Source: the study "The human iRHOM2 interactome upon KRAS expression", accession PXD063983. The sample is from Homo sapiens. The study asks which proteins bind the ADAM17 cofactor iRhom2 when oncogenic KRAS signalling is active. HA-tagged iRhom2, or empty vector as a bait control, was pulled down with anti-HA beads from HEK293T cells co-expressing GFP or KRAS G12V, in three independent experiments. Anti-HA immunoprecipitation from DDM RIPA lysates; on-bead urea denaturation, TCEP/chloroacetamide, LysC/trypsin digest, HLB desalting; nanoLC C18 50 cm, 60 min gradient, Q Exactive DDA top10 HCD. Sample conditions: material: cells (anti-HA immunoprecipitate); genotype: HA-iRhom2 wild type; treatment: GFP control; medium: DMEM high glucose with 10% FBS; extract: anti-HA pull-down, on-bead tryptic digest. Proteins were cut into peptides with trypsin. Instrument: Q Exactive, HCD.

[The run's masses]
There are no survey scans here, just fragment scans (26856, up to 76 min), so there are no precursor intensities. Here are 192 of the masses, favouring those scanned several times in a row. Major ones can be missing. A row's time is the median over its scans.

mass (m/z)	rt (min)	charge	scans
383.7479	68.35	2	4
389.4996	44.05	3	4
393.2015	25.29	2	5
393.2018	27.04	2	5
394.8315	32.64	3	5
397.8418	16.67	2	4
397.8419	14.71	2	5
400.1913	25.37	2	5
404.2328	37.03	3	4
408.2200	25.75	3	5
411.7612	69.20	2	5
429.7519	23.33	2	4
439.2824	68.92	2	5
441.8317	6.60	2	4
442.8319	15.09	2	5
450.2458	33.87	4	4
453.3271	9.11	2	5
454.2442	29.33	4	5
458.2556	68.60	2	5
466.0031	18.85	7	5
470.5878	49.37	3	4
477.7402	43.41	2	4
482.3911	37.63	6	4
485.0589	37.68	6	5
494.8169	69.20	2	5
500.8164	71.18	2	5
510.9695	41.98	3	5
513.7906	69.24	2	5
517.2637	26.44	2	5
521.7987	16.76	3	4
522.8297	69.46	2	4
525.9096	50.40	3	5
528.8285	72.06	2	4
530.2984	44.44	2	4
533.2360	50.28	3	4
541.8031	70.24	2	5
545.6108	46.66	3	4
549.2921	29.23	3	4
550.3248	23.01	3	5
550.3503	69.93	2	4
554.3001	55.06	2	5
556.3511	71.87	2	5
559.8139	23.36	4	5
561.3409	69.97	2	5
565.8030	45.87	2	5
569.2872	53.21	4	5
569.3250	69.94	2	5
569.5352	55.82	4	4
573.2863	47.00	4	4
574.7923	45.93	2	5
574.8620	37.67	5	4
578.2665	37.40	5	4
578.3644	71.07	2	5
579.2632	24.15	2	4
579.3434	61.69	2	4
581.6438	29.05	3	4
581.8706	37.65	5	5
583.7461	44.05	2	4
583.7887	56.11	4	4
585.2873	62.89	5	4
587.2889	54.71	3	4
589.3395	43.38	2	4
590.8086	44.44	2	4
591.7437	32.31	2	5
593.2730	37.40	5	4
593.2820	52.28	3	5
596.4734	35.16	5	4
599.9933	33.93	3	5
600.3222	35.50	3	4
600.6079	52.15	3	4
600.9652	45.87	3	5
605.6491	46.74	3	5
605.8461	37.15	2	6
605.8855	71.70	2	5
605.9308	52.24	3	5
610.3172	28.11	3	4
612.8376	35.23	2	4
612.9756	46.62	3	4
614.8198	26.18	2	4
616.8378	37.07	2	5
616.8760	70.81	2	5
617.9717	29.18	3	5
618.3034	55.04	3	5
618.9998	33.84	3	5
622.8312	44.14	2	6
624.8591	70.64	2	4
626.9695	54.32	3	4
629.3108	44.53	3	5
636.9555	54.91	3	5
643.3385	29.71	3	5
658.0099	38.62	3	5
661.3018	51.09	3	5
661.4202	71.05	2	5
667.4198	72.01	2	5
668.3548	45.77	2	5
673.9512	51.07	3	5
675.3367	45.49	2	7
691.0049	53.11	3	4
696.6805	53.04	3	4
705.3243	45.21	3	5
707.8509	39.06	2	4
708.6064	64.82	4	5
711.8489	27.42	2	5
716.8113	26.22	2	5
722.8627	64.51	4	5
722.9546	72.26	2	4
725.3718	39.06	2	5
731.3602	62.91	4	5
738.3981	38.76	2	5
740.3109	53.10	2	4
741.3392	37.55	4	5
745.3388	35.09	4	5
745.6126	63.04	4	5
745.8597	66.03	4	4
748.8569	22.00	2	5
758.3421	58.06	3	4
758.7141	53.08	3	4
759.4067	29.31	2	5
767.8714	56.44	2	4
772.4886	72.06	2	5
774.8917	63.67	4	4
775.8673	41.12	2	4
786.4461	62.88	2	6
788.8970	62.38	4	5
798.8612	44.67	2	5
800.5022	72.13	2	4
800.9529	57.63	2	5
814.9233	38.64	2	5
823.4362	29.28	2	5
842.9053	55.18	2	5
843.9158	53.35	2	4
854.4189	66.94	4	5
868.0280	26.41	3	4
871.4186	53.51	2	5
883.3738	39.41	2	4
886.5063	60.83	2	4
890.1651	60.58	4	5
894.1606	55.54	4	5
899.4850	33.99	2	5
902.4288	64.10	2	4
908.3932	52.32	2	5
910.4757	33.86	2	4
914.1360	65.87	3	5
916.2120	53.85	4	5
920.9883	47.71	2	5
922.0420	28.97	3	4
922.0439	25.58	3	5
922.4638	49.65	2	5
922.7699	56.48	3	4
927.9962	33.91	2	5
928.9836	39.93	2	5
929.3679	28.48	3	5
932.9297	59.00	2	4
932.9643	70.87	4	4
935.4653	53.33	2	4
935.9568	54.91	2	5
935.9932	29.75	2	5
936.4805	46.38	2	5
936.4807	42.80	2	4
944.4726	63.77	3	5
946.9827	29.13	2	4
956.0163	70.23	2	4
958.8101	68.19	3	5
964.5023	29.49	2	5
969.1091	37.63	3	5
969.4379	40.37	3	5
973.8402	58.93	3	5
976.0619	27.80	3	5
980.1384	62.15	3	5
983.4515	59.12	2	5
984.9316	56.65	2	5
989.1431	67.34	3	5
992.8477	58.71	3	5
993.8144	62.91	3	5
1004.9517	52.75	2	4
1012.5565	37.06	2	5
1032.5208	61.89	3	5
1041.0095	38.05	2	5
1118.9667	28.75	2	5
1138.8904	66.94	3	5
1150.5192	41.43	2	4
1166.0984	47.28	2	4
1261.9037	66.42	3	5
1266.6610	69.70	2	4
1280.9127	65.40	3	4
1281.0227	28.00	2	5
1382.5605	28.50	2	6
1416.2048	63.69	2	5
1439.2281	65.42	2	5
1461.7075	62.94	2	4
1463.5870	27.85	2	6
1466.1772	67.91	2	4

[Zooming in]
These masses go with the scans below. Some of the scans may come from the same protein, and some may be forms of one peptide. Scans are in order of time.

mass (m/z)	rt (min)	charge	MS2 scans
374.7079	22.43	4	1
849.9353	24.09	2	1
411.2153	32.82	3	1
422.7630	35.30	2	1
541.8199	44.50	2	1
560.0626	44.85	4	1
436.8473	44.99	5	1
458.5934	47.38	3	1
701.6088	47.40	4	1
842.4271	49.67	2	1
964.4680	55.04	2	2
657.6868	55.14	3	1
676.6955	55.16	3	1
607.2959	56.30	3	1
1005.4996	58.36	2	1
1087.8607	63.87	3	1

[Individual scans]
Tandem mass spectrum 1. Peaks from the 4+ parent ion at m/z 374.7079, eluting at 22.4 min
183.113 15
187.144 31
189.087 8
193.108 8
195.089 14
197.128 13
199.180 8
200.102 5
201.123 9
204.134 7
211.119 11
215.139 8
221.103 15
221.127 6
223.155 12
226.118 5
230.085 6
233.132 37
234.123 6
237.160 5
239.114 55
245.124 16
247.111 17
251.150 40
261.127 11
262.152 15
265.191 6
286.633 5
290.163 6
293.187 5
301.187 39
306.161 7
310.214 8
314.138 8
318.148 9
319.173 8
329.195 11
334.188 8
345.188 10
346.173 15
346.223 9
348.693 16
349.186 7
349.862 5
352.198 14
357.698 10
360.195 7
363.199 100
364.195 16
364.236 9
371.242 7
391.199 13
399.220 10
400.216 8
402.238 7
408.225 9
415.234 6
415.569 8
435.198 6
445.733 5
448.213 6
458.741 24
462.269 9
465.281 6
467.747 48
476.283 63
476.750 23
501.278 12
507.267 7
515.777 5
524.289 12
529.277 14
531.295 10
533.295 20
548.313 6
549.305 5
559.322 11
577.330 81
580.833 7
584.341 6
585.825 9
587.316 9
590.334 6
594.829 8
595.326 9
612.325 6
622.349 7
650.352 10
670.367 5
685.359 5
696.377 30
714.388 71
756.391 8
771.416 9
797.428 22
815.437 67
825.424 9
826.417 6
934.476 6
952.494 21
Peak annotations: {"y2": 262.152, "y3": 363.199, "y4": 476.283, "y5": 577.330, "y6": 714.388, "y6 2+": 357.698, "y7": 815.437, "y7 2+": 408.225, "y8": 952.494, "y8 2+": 476.750, "y9 2+": 533.295, "b3": 318.148, "y2-NH3": 245.124, "y3-H2O": 345.188, "y3-NH3": 346.173, "y5-H2O": 559.322, "y6-H2O": 696.377, "y6-H2O 2+": 348.693, "y6-NH3 2+": 349.186, "y7-H2O": 797.428, "y7-H2O 2+": 399.220, "y8-H2O 2+": 467.747, "y9-H2O 2+": 524.289, "y10-H2O 2+": 580.833, "int(TI-CO)": 187.144, "int(TS)": 189.087, "int(TI-H2O)": 197.128, "int(HT-CO)": 211.119, "int(TI)": 215.139, "int(HT-H2O)": 221.103, "int(LH-CO)": 223.155, "int(M[Oxidation]L-CO)": 233.132, "int(HT)": 239.114, "int(VM[Oxidation])": 247.111, "int(LH)": 251.150, "int(M[Oxidation]L)": 261.127, "int(LHT-H2O)": 334.188, "int(LHT)": 352.198, "int(VM[Oxidation]L)": 360.195, "int(LLH)": 364.236, "int(LLHT)": 465.281}
Peptide matches:
1. AVM[Oxidation]LLHTHTITSR: 0.99
From: Stalled ribosome sensor GCN1 (GCN1, Q92616)

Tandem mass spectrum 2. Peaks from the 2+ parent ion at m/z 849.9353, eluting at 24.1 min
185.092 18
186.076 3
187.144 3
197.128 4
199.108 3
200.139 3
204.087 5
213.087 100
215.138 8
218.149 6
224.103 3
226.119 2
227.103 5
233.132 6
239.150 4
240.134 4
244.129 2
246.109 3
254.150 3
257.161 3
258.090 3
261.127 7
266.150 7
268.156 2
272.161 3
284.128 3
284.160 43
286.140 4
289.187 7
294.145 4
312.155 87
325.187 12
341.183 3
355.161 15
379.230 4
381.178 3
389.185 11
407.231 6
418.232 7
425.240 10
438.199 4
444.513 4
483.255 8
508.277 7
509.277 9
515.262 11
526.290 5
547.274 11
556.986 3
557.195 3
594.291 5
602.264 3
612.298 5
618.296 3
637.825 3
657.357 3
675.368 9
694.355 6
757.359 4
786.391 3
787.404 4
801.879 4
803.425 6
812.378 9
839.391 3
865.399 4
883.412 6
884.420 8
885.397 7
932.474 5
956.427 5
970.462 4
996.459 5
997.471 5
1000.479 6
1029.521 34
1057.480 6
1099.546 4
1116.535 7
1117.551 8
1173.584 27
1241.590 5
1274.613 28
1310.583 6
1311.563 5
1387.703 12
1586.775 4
Peak annotations: {"y2": 218.149, "y3": 289.187, "y4": 418.232, "y5": 547.274, "y6": 675.368, "y7": 803.425, "y8": 932.474, "y9": 1029.521, "y9 2+": 515.262, "y11": 1173.584, "y12": 1274.613, "y13": 1387.703, "y13 2+": 694.355, "b2": 213.087, "b3": 312.155, "b4": 425.240, "b5": 526.290, "y2-H2O": 200.139, "y3-NH3": 272.161, "y6-H2O": 657.357, "y7-NH3": 786.391, "b3-H2O": 294.145, "b4-H2O": 407.231, "b5-H2O": 508.277, "a2": 185.092, "a3": 284.160, "int(LT-CO)": 187.144, "int(LT-H2O)": 197.128, "int(PE-CO)": 199.108, "int(LT)": 215.138, "int(PE)": 227.103, "int(TGS)": 246.109, "int(QK)": 257.161, "int(PEQ)": 355.161, "int(PEQK)": 483.255, "int(PEQKE)": 612.298}
Peptide matches:
1. [Delta:H(2)C(2)]-EGVLTGSPEQKEEAAK: 0.90
From: Stalled ribosome sensor GCN1 (GCN1, Q92616)

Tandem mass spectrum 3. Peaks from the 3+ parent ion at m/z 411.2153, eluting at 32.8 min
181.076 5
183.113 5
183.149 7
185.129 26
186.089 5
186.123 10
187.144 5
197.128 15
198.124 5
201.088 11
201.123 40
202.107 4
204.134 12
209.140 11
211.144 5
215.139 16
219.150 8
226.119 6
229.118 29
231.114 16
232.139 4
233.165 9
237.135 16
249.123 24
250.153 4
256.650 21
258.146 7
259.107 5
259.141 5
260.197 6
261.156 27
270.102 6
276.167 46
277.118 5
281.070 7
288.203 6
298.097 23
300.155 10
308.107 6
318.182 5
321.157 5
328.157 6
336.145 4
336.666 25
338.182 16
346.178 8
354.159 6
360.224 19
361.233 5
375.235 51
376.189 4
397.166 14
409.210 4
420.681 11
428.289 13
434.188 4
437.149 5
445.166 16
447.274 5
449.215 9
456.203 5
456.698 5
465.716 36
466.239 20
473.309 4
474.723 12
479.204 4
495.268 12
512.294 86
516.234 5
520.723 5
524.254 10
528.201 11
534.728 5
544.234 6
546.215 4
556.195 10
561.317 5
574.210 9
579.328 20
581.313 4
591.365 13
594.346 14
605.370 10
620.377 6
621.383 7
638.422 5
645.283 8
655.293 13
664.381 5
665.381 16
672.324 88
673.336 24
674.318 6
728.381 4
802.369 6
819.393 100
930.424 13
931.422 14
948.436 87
Peak annotations: {"y2": 276.167, "y3": 375.235, "y4": 512.294, "y4 2+": 256.650, "y5": 672.324, "y5 2+": 336.666, "y6": 819.393, "y7": 948.436, "y7 2+": 474.723, "y8 2+": 524.254, "b2": 185.129, "y2-NH3": 259.141, "y4-NH3": 495.268, "y5-NH3": 655.293, "y6-NH3": 802.369, "y7-H2O": 930.424, "y7-H2O 2+": 465.716, "int(VT-H2O)": 183.113, "int(VT)": 201.123, "int(HV-CO)": 209.140, "int(VE)": 229.118, "int(HV)": 237.135, "int(EF-CO)": 249.123, "int(EF-H2O)": 259.107, "int(C[Carbamidomethyl]H-CO)": 270.102, "int(EF)": 277.118, "int(C[Carbamidomethyl]H)": 298.097, "int(AVE)": 300.155, "int(FC[Carbamidomethyl])": 308.107, "int(HVT)": 338.182, "int(VEF)": 376.189, "int(C[Carbamidomethyl]HV)": 397.166, "int(EFC[Carbamidomethyl])": 437.149, "int(FC[Carbamidomethyl]H)": 445.166, "int(FC[Carbamidomethyl]HV)": 544.234, "int(EFC[Carbamidomethyl]H)": 574.210, "y7-H2O iso1": 931.422}
Peptide matches:
1. IAVEFC[Carbamidomethyl]HVTR: 0.99
From: Vacuolar protein sorting-associated protein 53 homolog (VPS53, Q5VIR6)

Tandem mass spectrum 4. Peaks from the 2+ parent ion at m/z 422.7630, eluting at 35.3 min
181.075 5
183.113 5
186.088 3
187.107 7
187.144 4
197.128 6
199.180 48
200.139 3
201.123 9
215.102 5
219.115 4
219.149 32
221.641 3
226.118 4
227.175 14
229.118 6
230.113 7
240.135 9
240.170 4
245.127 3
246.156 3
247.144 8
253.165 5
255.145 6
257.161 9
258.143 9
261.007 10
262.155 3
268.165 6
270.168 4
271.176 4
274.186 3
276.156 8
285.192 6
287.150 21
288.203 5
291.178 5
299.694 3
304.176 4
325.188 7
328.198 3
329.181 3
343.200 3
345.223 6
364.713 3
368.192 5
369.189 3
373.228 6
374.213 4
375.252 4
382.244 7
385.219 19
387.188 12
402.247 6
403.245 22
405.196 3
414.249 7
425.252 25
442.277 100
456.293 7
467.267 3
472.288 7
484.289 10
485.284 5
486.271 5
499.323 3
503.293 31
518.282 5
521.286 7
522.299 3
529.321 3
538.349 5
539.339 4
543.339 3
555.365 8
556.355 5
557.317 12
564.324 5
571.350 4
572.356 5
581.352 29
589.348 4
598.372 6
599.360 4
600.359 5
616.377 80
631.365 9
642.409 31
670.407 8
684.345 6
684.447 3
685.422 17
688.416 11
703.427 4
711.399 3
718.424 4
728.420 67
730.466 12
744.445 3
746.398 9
Peak annotations: {"y2": 288.203, "y3": 345.223, "y6": 688.416, "b5": 557.317, "b6": 670.407, "y2-NH3": 271.176, "y3-NH3": 328.198, "b2-NH3": 253.165, "a6": 642.409, "precursor-NH3 2+": 414.249}
Peptide matches:
1. RLVMGLR: 0.70
2. GVRIMIR: 0.20
More than one sequence is compatible with the scan.
From: Selenocysteine insertion sequence-binding protein 2-like (SECISBP2L, Q93073), if the peptide is right

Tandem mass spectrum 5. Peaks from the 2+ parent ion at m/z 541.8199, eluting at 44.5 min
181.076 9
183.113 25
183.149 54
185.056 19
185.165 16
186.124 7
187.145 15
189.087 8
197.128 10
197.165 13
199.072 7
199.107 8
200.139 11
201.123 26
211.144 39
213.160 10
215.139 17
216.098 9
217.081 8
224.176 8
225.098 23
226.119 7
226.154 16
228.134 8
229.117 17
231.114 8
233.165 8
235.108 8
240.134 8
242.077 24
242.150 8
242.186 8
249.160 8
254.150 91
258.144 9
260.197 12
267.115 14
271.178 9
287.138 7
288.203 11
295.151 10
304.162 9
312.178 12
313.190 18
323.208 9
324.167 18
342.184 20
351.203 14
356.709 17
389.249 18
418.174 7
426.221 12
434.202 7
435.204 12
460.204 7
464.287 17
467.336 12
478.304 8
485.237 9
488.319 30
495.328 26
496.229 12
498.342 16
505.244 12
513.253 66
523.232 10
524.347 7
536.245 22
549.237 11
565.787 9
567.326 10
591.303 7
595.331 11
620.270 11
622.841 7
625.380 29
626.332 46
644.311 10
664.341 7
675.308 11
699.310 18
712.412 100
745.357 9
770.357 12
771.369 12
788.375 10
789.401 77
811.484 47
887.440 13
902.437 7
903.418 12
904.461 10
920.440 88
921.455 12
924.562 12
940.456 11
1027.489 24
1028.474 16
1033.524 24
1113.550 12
Peak annotations: {"y2": 288.203, "y3": 389.249, "y4": 488.319, "y5": 625.380, "y5 2+": 313.190, "y6": 712.412, "y6 2+": 356.709, "y7": 811.484, "y8": 924.562, "y2-NH3": 271.178, "b3-H2O": 254.150, "int(VSH)": 324.167}
Peptide matches:
1. GTLVSHVTLR: 0.99
From: Stalled ribosome sensor GCN1 (GCN1, Q92616)

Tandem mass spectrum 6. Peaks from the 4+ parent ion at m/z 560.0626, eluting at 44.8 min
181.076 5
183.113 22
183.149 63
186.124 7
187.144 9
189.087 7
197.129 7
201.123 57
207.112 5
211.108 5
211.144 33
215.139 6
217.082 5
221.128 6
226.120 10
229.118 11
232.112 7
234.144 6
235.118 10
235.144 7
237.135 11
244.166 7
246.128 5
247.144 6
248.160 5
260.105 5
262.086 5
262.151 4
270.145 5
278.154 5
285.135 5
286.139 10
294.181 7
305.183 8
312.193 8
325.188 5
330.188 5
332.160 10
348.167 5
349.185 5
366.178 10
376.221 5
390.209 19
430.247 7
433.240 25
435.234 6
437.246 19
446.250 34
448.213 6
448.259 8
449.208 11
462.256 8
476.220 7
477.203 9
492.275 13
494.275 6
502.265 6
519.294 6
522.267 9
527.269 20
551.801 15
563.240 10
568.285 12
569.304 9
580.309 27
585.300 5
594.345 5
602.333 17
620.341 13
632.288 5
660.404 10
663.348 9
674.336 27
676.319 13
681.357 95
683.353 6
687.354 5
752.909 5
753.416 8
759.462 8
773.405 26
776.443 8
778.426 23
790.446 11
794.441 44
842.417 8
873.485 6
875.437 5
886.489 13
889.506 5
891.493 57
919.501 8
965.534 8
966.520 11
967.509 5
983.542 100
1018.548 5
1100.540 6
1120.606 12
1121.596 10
Peak annotations: {"y3": 390.209, "y4": 527.269, "y5": 674.336, "y6": 773.405, "y7": 886.489, "y8": 983.542, "y8 2+": 492.275, "y9": 1120.606, "y13 2+": 752.909, "b2": 349.185, "b3": 448.259, "b4": 519.294, "b5": 620.341, "b7": 790.446, "b8": 889.506, "b9": 1018.548, "y7-NH3 2+": 435.234, "y8-H2O": 965.534, "y8-NH3": 966.520, "y9-H2O 2+": 551.801, "b2-NH3": 332.160, "b3-H2O": 430.247, "b5-H2O": 602.333, "int(GVE)": 286.139, "int(EVH-H2O)": 348.167, "int(EVH)": 366.178, "y13 2+ iso1": 753.416}
Peptide matches:
1. K[Carbamidomethyl]YVATLGVEVHPLVFHTNR: 0.55
2. [Carbamidomethyl]-KYVATLGVEVHPLVFHTNR: 0.30
The peaks do not settle the modification site.
From: GTP-binding nuclear protein Ran (RAN, P62826)

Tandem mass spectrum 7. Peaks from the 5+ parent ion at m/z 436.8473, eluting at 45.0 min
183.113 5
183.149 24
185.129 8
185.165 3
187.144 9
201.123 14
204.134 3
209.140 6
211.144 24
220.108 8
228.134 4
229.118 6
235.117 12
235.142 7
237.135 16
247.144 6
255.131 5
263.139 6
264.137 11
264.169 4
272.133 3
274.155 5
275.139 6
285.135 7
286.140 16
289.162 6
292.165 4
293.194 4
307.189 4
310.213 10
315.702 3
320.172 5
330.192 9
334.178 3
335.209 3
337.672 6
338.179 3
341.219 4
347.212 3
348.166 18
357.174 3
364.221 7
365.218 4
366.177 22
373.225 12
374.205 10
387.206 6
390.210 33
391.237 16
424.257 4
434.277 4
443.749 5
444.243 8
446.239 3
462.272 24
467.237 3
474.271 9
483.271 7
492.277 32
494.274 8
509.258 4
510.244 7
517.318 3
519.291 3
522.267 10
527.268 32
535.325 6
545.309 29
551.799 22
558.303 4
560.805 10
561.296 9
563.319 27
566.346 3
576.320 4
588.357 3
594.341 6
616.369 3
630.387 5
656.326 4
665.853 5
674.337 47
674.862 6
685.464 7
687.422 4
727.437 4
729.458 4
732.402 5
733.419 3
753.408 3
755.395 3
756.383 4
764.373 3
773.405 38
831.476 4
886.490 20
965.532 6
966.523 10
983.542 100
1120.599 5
Peak annotations: {"y2": 289.162, "y3": 390.210, "y4": 527.268, "y4 2+": 264.137, "y5": 674.337, "y5 2+": 337.672, "y6": 773.405, "y6 2+": 387.206, "y7": 886.490, "y7 2+": 443.749, "y8": 983.542, "y8 2+": 492.277, "y9": 1120.599, "y9 2+": 560.805, "y9 3+": 374.205, "y11 2+": 674.862, "b2": 292.165, "b3": 391.237, "b4": 462.272, "b5": 563.319, "b7": 733.419, "y2-NH3": 272.133, "y4-H2O": 509.258, "y4-NH3": 510.244, "y4-H2O 2+": 255.131, "y5-H2O": 656.326, "y6-H2O": 755.395, "y6-NH3": 756.383, "y8-H2O": 965.532, "y8-NH3": 966.523, "y9-H2O 2+": 551.799, "y11-H2O 2+": 665.853, "b2-H2O": 274.155, "b2-NH3": 275.139, "b3-H2O": 373.225, "b5-H2O": 545.309, "b6-NH3 2+": 330.192, "a2": 264.169, "a4": 434.277, "a5": 535.325, "int(PL-CO)": 183.149, "int(VE-CO)": 201.123, "int(VH-CO)": 209.140, "int(PL)": 211.144, "int(VE)": 229.118, "int(HP)": 235.117, "int(YV-CO)": 235.142, "int(VH)": 237.135, "int(VF)": 247.144, "int(YV)": 263.139, "int(FH)": 285.135, "int(GVE)": 286.140, "int(PLV)": 310.213, "int(YVA)": 334.178, "int(EVH-H2O)": 348.166, "int(EVH)": 366.177, "int(PLVFH)": 594.341}
Peptide matches:
1. KYVATLGVEVHPLVFHTNR: 0.99
From: GTP-binding nuclear protein Ran (RAN, P62826)

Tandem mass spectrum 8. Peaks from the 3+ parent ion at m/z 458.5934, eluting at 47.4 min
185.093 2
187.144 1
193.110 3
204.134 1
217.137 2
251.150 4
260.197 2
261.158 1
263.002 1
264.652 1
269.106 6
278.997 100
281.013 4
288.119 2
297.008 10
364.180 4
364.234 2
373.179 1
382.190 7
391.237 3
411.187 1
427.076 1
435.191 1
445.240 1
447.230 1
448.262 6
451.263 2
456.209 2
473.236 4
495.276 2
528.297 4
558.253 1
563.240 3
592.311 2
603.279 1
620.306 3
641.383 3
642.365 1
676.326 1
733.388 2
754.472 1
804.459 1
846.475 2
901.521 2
Peak annotations: none
Peptide matches: none found

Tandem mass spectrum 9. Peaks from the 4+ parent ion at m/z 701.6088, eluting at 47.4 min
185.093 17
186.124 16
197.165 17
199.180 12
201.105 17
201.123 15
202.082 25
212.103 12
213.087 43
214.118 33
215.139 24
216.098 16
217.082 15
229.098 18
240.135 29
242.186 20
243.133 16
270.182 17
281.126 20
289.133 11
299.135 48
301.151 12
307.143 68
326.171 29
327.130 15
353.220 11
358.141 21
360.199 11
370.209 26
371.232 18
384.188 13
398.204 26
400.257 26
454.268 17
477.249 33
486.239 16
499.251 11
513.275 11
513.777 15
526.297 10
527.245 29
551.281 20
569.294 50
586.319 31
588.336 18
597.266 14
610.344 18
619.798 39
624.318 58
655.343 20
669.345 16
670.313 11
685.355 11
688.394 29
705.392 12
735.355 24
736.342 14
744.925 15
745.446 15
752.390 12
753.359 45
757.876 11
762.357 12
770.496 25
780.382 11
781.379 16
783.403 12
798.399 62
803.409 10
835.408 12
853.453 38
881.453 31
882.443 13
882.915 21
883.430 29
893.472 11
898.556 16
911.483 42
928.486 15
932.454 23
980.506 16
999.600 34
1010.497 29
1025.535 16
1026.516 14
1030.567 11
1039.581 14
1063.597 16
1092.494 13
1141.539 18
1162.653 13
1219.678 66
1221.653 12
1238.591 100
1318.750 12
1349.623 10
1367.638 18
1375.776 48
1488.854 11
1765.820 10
Peak annotations: {"y2": 307.143, "y4": 477.249, "y5": 624.318, "y6": 753.359, "y7": 881.453, "y8": 1010.497, "y9": 1141.539, "y10": 1238.591, "y10 2+": 619.798, "y11": 1367.638, "y15 2+": 882.915, "b2": 242.186, "b3": 371.232, "b5": 586.319, "b7": 798.399, "b8": 911.483, "b9": 1039.581, "y2-H2O": 289.133, "y6-H2O": 735.355, "y11-H2O": 1349.623, "b3-H2O": 353.220, "b4-H2O": 454.268, "b5-NH3": 569.294, "b7-H2O": 780.382, "b7-NH3": 781.379, "b8-H2O": 893.472, "int(PSN-H2O)": 281.126, "int(PSN)": 299.135, "int(SNV)": 301.151, "int(PDI)": 326.171, "int(NPD)": 327.130, "int(EPM)": 358.141, "int(PSNV)": 398.204, "int(PMEK)": 486.239, "int(PSNVE)": 527.245}
Peptide matches:
1. KLETNPDIKPSNVEPMEKEFGLC[Carbamidomethyl]K: 0.99
From: Guanine nucleotide-binding protein-like 3 (GNL3, Q9BVP2)
Looks chimeric with: VNNSSLIGVGYTQTLRPGVK, charge 3, m/z 701.73; its peaks: b2 214.118, y4 400.257, y9 999.600, y10 1162.653, y11 1219.678, y12 1318.750, y13 1375.776, y14 1488.854

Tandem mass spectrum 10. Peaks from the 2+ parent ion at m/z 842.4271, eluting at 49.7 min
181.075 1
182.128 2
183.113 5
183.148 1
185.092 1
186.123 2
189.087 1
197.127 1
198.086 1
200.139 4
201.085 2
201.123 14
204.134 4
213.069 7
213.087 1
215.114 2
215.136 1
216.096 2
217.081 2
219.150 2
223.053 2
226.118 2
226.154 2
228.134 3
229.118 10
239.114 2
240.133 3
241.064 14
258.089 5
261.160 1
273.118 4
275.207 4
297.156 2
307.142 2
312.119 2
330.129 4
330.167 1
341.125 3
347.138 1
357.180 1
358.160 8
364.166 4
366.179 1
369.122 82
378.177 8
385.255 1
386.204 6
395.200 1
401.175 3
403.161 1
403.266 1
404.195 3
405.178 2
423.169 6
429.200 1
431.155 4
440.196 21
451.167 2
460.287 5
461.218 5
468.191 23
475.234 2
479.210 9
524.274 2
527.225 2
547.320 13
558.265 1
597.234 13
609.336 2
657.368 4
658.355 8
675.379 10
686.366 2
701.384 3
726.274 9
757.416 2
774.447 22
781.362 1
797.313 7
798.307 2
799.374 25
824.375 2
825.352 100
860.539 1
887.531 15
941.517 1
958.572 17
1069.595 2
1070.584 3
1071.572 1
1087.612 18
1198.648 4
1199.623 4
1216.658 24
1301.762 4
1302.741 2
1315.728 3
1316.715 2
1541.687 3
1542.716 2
Peak annotations: {"y2": 275.207, "y3": 403.266, "y4": 460.287, "y5": 547.320, "y6": 675.379, "y7": 774.447, "y8": 887.531, "y9": 958.572, "y10": 1087.612, "y11": 1216.658, "y12": 1315.728, "b2": 241.064, "b3": 369.122, "b4": 468.191, "b5": 597.234, "b6": 726.274, "b7": 797.313, "y3-H2O": 385.255, "y6-H2O": 657.368, "y7-NH3": 757.416, "y10-H2O": 1069.595, "y10-NH3": 1070.584, "y11-H2O": 1198.648, "y11-NH3": 1199.623, "b2-H2O": 223.053, "b4-NH3": 451.167, "a2": 213.069, "a3": 341.125, "a4": 440.196, "int(QS-H2O)": 198.086, "int(QV-CO)": 200.139, "int(EA)": 201.085, "int(VE-CO)": 201.123, "int(QS)": 216.096, "int(PQ)": 226.118, "int(QV)": 228.134, "int(VE)": 229.118, "int(QSG)": 273.118, "int(EEA-H2O)": 312.119, "int(EEA)": 330.129, "int(VEE)": 358.160, "int(QSGQ)": 401.175, "int(VEEA)": 429.200}
Peptide matches:
1. C[Pyro-carbamidomethyl]PQVEEAIVQSGQKK: 0.75
From: Guanine nucleotide-binding protein-like 3 (GNL3, Q9BVP2), if the peptide is right

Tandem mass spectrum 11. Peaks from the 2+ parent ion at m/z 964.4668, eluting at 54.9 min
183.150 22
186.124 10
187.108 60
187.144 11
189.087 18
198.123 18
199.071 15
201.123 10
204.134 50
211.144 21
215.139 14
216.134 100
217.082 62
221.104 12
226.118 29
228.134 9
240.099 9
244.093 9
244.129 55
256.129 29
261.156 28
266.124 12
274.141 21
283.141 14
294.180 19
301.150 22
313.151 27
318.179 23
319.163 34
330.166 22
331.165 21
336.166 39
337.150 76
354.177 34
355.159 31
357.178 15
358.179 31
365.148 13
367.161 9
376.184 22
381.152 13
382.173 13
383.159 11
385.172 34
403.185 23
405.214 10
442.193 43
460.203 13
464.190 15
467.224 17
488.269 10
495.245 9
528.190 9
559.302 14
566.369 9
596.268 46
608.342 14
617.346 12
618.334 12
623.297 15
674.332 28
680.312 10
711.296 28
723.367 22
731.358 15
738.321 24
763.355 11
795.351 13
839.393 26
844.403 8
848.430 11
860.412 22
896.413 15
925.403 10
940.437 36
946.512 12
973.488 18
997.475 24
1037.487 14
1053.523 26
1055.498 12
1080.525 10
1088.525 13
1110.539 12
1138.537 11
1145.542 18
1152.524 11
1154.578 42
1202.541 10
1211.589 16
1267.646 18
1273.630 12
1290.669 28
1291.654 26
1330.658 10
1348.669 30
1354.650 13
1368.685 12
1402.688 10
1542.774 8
Peak annotations: none
Peptide matches: no peptide assigned

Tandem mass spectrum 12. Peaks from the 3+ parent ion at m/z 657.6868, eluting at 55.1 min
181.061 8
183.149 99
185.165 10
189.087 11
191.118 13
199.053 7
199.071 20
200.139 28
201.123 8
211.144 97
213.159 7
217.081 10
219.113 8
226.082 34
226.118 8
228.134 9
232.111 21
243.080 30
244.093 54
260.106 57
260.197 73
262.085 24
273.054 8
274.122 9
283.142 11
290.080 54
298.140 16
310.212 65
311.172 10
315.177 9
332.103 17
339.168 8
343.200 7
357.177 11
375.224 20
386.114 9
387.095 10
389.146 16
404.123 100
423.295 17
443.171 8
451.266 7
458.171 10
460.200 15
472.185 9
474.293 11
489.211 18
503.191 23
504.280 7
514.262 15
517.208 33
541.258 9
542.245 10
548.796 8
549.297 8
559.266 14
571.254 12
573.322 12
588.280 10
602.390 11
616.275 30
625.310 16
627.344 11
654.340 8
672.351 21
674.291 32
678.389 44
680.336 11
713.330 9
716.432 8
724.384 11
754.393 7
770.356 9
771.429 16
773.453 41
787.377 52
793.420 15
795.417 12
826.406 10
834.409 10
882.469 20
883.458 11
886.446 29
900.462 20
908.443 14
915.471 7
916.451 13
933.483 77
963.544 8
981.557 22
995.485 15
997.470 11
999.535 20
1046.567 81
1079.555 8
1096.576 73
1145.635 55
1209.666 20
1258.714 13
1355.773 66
Peak annotations: {"y2": 260.197, "y3": 375.224, "y4": 474.293, "y5": 602.390, "y6": 716.432, "y7": 773.453, "y8": 933.483, "y9": 1046.567, "y10": 1145.635, "y10 2+": 573.322, "y11": 1258.714, "y12": 1355.773, "y12 2+": 678.389, "b2": 260.106, "b3": 389.146, "b4": 503.191, "b5": 616.275, "b6": 713.330, "b7": 826.406, "y8-H2O": 915.471, "y8-NH3": 916.451, "a2": 232.111, "a5": 588.280, "int(PIV)": 310.212, "int(C[Carbamidomethyl]GN)": 332.103, "int(ENI-H2O)": 339.168, "int(KVD)": 343.200, "int(ENI)": 357.177, "int(C[Carbamidomethyl]EN-H2O)": 386.114, "int(C[Carbamidomethyl]EN)": 404.123, "int(IPIV)": 423.295, "int(C[Carbamidomethyl]GNK)": 460.200, "int(C[Carbamidomethyl]ENI)": 517.208}
Peptide matches:
1. VC[Carbamidomethyl]ENIPIVLC[Carbamidomethyl]GNKVDIK: 0.99
From: GTP-binding nuclear protein Ran (RAN, P62826)

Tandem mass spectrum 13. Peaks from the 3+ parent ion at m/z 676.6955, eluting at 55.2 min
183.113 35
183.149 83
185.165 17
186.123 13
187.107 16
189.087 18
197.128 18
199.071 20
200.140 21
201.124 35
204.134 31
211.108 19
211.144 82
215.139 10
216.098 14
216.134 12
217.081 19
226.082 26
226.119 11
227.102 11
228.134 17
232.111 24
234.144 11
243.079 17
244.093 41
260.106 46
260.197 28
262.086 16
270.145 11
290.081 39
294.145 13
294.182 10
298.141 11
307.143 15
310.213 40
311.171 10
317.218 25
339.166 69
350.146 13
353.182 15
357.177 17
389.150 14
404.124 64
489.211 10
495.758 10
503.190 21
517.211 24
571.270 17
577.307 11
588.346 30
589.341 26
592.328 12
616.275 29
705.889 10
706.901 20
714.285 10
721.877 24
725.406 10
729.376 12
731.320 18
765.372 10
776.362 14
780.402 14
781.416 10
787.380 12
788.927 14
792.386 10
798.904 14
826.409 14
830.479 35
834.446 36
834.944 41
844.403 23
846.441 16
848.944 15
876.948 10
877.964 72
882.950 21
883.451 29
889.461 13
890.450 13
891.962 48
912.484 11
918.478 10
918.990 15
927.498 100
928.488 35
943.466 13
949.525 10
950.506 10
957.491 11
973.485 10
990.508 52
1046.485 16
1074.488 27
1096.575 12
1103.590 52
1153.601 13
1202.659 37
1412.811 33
Peak annotations: none
Peptide matches: unassigned

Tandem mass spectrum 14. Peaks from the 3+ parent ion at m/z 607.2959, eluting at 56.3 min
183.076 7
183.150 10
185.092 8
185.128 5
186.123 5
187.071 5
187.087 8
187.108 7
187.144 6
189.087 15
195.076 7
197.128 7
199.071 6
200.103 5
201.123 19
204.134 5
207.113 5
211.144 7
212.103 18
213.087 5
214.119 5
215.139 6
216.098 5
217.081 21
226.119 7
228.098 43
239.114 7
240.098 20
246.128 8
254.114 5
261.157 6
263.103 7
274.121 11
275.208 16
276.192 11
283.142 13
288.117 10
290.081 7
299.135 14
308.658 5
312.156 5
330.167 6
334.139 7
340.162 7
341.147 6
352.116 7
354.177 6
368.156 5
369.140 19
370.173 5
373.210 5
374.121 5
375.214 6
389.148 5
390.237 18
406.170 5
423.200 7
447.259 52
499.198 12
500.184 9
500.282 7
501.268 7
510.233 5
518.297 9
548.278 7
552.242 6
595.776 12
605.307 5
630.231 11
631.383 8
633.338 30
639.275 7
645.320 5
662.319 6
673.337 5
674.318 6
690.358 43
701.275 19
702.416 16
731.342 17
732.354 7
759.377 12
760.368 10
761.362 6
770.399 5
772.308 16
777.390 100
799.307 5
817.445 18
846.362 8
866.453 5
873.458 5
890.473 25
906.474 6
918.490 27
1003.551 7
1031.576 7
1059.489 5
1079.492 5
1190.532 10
Peak annotations: {"y2": 275.208, "y3": 390.237, "y4": 518.297, "y5": 631.383, "y6": 702.416, "y7": 817.445, "y8": 918.490, "y9": 1031.576, "b2": 240.098, "b3": 369.140, "b4": 500.184, "y3-NH3": 373.210, "y3-NH3 2+": 187.108, "y4-H2O": 500.282, "y4-NH3": 501.268, "b3-NH3": 352.116, "a2": 212.103, "a3": 341.147, "int(TDA)": 288.117, "int(LTD-H2O)": 312.156, "int(LTD)": 330.167, "int(QEM)": 389.148}
Peptide matches:
1. [Gln->pyro-Glu]-QQEMM[Oxidation]AALTDAIQDKK: 0.80
2. [Gln->pyro-Glu]-QQEM[Oxidation]MAALTDAIQDKK: 0.05
The peaks do not settle the modification site.
From: Stalled ribosome sensor GCN1 (GCN1, Q92616)

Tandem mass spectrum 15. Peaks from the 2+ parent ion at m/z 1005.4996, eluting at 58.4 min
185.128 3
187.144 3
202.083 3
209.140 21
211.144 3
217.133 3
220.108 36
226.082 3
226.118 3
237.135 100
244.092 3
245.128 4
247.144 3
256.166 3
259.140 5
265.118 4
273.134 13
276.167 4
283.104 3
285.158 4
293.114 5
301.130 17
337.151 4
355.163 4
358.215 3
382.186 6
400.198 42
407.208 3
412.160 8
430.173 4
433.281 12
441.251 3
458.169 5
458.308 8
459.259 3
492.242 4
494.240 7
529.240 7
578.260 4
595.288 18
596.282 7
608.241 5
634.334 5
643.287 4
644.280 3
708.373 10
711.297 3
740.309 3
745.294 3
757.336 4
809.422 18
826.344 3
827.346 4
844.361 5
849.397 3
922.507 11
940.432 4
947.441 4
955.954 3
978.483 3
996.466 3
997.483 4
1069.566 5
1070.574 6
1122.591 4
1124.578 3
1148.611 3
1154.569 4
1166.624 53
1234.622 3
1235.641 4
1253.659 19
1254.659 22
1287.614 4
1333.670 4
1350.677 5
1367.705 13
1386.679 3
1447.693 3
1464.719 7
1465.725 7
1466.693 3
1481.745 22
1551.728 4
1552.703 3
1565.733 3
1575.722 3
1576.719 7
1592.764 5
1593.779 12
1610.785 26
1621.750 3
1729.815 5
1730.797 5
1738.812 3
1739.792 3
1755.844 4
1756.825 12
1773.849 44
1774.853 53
Peak annotations: {"y2": 276.167, "y3": 407.208, "y4": 494.240, "y5": 595.288, "y6": 708.373, "y7": 809.422, "y8": 922.507, "y9": 1069.566, "y10": 1166.624, "y11": 1253.659, "y12": 1367.705, "y13": 1481.745, "y14": 1610.785, "y15": 1773.849, "y16 2+": 955.954, "b2": 237.135, "b3": 400.198, "b4": 529.240, "b5": 643.287, "b7": 844.361, "y2-NH3": 259.140, "y5-NH3": 578.260, "y10-H2O": 1148.611, "y11-H2O": 1235.641, "y12-NH3": 1350.677, "y13-NH3": 1464.719, "y14-H2O": 1592.764, "y15-H2O": 1755.844, "y15-NH3": 1756.825, "y16-NH3 2+": 947.441, "b3-H2O": 382.186, "b7-H2O": 826.344, "a2": 209.140, "int(NS)": 202.083, "int(PF-CO)": 217.133, "int(EN-H2O)": 226.082, "int(EN)": 244.092, "int(PF)": 245.128, "int(YE-CO)": 265.118, "int(HY-CO)": 273.134, "int(YE)": 293.114, "int(HY)": 301.130, "int(PFL)": 358.215, "int(HYE-H2O)": 412.160, "int(HYE)": 430.173, "int(PFLT)": 459.259, "y9 iso1": 1070.574, "y11 iso1": 1254.659, "y13-NH3 iso1": 1465.725, "y15 iso1": 1774.853}
Peptide matches:
1. VHYENNSPFLTITSMTR: 0.99
From: Dolichyl-diphosphooligosaccharide--protein glycosyltransferase subunit 1 (RPN1, P04843)

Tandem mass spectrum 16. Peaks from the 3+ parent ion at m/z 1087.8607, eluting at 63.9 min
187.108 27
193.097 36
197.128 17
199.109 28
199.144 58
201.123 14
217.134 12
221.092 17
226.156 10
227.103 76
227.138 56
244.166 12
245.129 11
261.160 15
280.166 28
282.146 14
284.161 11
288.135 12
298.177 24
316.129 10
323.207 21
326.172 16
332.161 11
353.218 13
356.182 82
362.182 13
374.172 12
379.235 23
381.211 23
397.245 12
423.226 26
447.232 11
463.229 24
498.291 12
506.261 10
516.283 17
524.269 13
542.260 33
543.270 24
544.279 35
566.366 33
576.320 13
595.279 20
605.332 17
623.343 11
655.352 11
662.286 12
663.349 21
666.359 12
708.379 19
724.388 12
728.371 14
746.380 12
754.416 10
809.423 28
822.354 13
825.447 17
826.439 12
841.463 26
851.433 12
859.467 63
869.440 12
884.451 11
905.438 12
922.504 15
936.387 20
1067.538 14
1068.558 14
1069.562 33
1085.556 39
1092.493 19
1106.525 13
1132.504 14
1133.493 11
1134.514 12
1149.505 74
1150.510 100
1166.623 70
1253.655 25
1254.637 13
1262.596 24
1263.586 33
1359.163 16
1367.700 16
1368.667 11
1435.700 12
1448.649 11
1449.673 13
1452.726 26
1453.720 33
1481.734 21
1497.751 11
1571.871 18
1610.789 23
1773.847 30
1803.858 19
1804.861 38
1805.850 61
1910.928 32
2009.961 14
Against scan 15, the neutral mass is about 1251.58 Da heavier. Recurring here: that scan's y8, y9, y10, y11, y12, y13, y14 and y15.
Peak annotations: {"y5": 595.279, "y6": 708.379, "y7": 809.423, "y8": 922.504, "y9": 1069.562, "y10": 1166.623, "y11": 1253.655, "y12": 1367.700, "y13": 1481.734, "y14": 1610.789, "y15": 1773.847, "y16": 1910.928, "y17": 2009.961, "a2": 187.108, "a3": 284.161}
Peptide matches:
1. DVPAYSQDTFKVHYENNSPFLTITSMTR: 0.90
From: Dolichyl-diphosphooligosaccharide--protein glycosyltransferase subunit 1 (RPN1, P04843)

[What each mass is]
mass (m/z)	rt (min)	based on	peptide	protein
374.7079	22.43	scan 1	AVM[Oxidation]LLHTHTITSR	GCN1
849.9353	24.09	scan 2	[Delta:H(2)C(2)]-EGVLTGSPEQKEEAAK	GCN1
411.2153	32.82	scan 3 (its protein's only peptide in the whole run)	IAVEFC[Carbamidomethyl]HVTR	VPS53 (rests on one peptide)
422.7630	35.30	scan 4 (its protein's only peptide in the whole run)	RLVMGLR (uncertain)	SECISBP2L, if the peptide is right (rests on one peptide)
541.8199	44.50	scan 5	GTLVSHVTLR	GCN1
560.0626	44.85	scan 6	K[Carbamidomethyl]YVATLGVEVHPLVFHTNR (site uncertain)	RAN
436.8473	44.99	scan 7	KYVATLGVEVHPLVFHTNR	RAN
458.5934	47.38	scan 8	unlabelled	-
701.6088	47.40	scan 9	KLETNPDIKPSNVEPMEKEFGLC[Carbamidomethyl]K	GNL3
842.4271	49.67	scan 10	C[Pyro-carbamidomethyl]PQVEEAIVQSGQKK (uncertain)	GNL3, if the peptide is right
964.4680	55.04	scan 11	unlabelled	-
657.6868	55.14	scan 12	VC[Carbamidomethyl]ENIPIVLC[Carbamidomethyl]GNKVDIK	RAN
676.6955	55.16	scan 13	unlabelled	-
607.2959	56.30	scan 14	[Gln->pyro-Glu]-QQEMM[Oxidation]AALTDAIQDKK (site uncertain)	GCN1
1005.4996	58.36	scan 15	VHYENNSPFLTITSMTR	RPN1
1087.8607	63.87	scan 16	DVPAYSQDTFKVHYENNSPFLTITSMTR	RPN1

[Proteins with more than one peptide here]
- Scans 1, 2, 5 and 14: 4 peptides of Stalled ribosome sensor GCN1 (GCN1, Q92616). These scans cover residues 917-926, 950-962, 1415-1430 and 2270-2285 of its 2671 residues.
- Scans 6, 7 and 12: 2 peptides of GTP-binding nuclear protein Ran (RAN, P62826). These scans cover residues 38-56 and 111-127 of its 216 residues.
- Scans 15 and 16: 2 peptides of Dolichyl-diphosphooligosaccharide--protein glycosyltransferase subunit 1 (RPN1, P04843). These scans cover residues 205-232 of its 607 residues.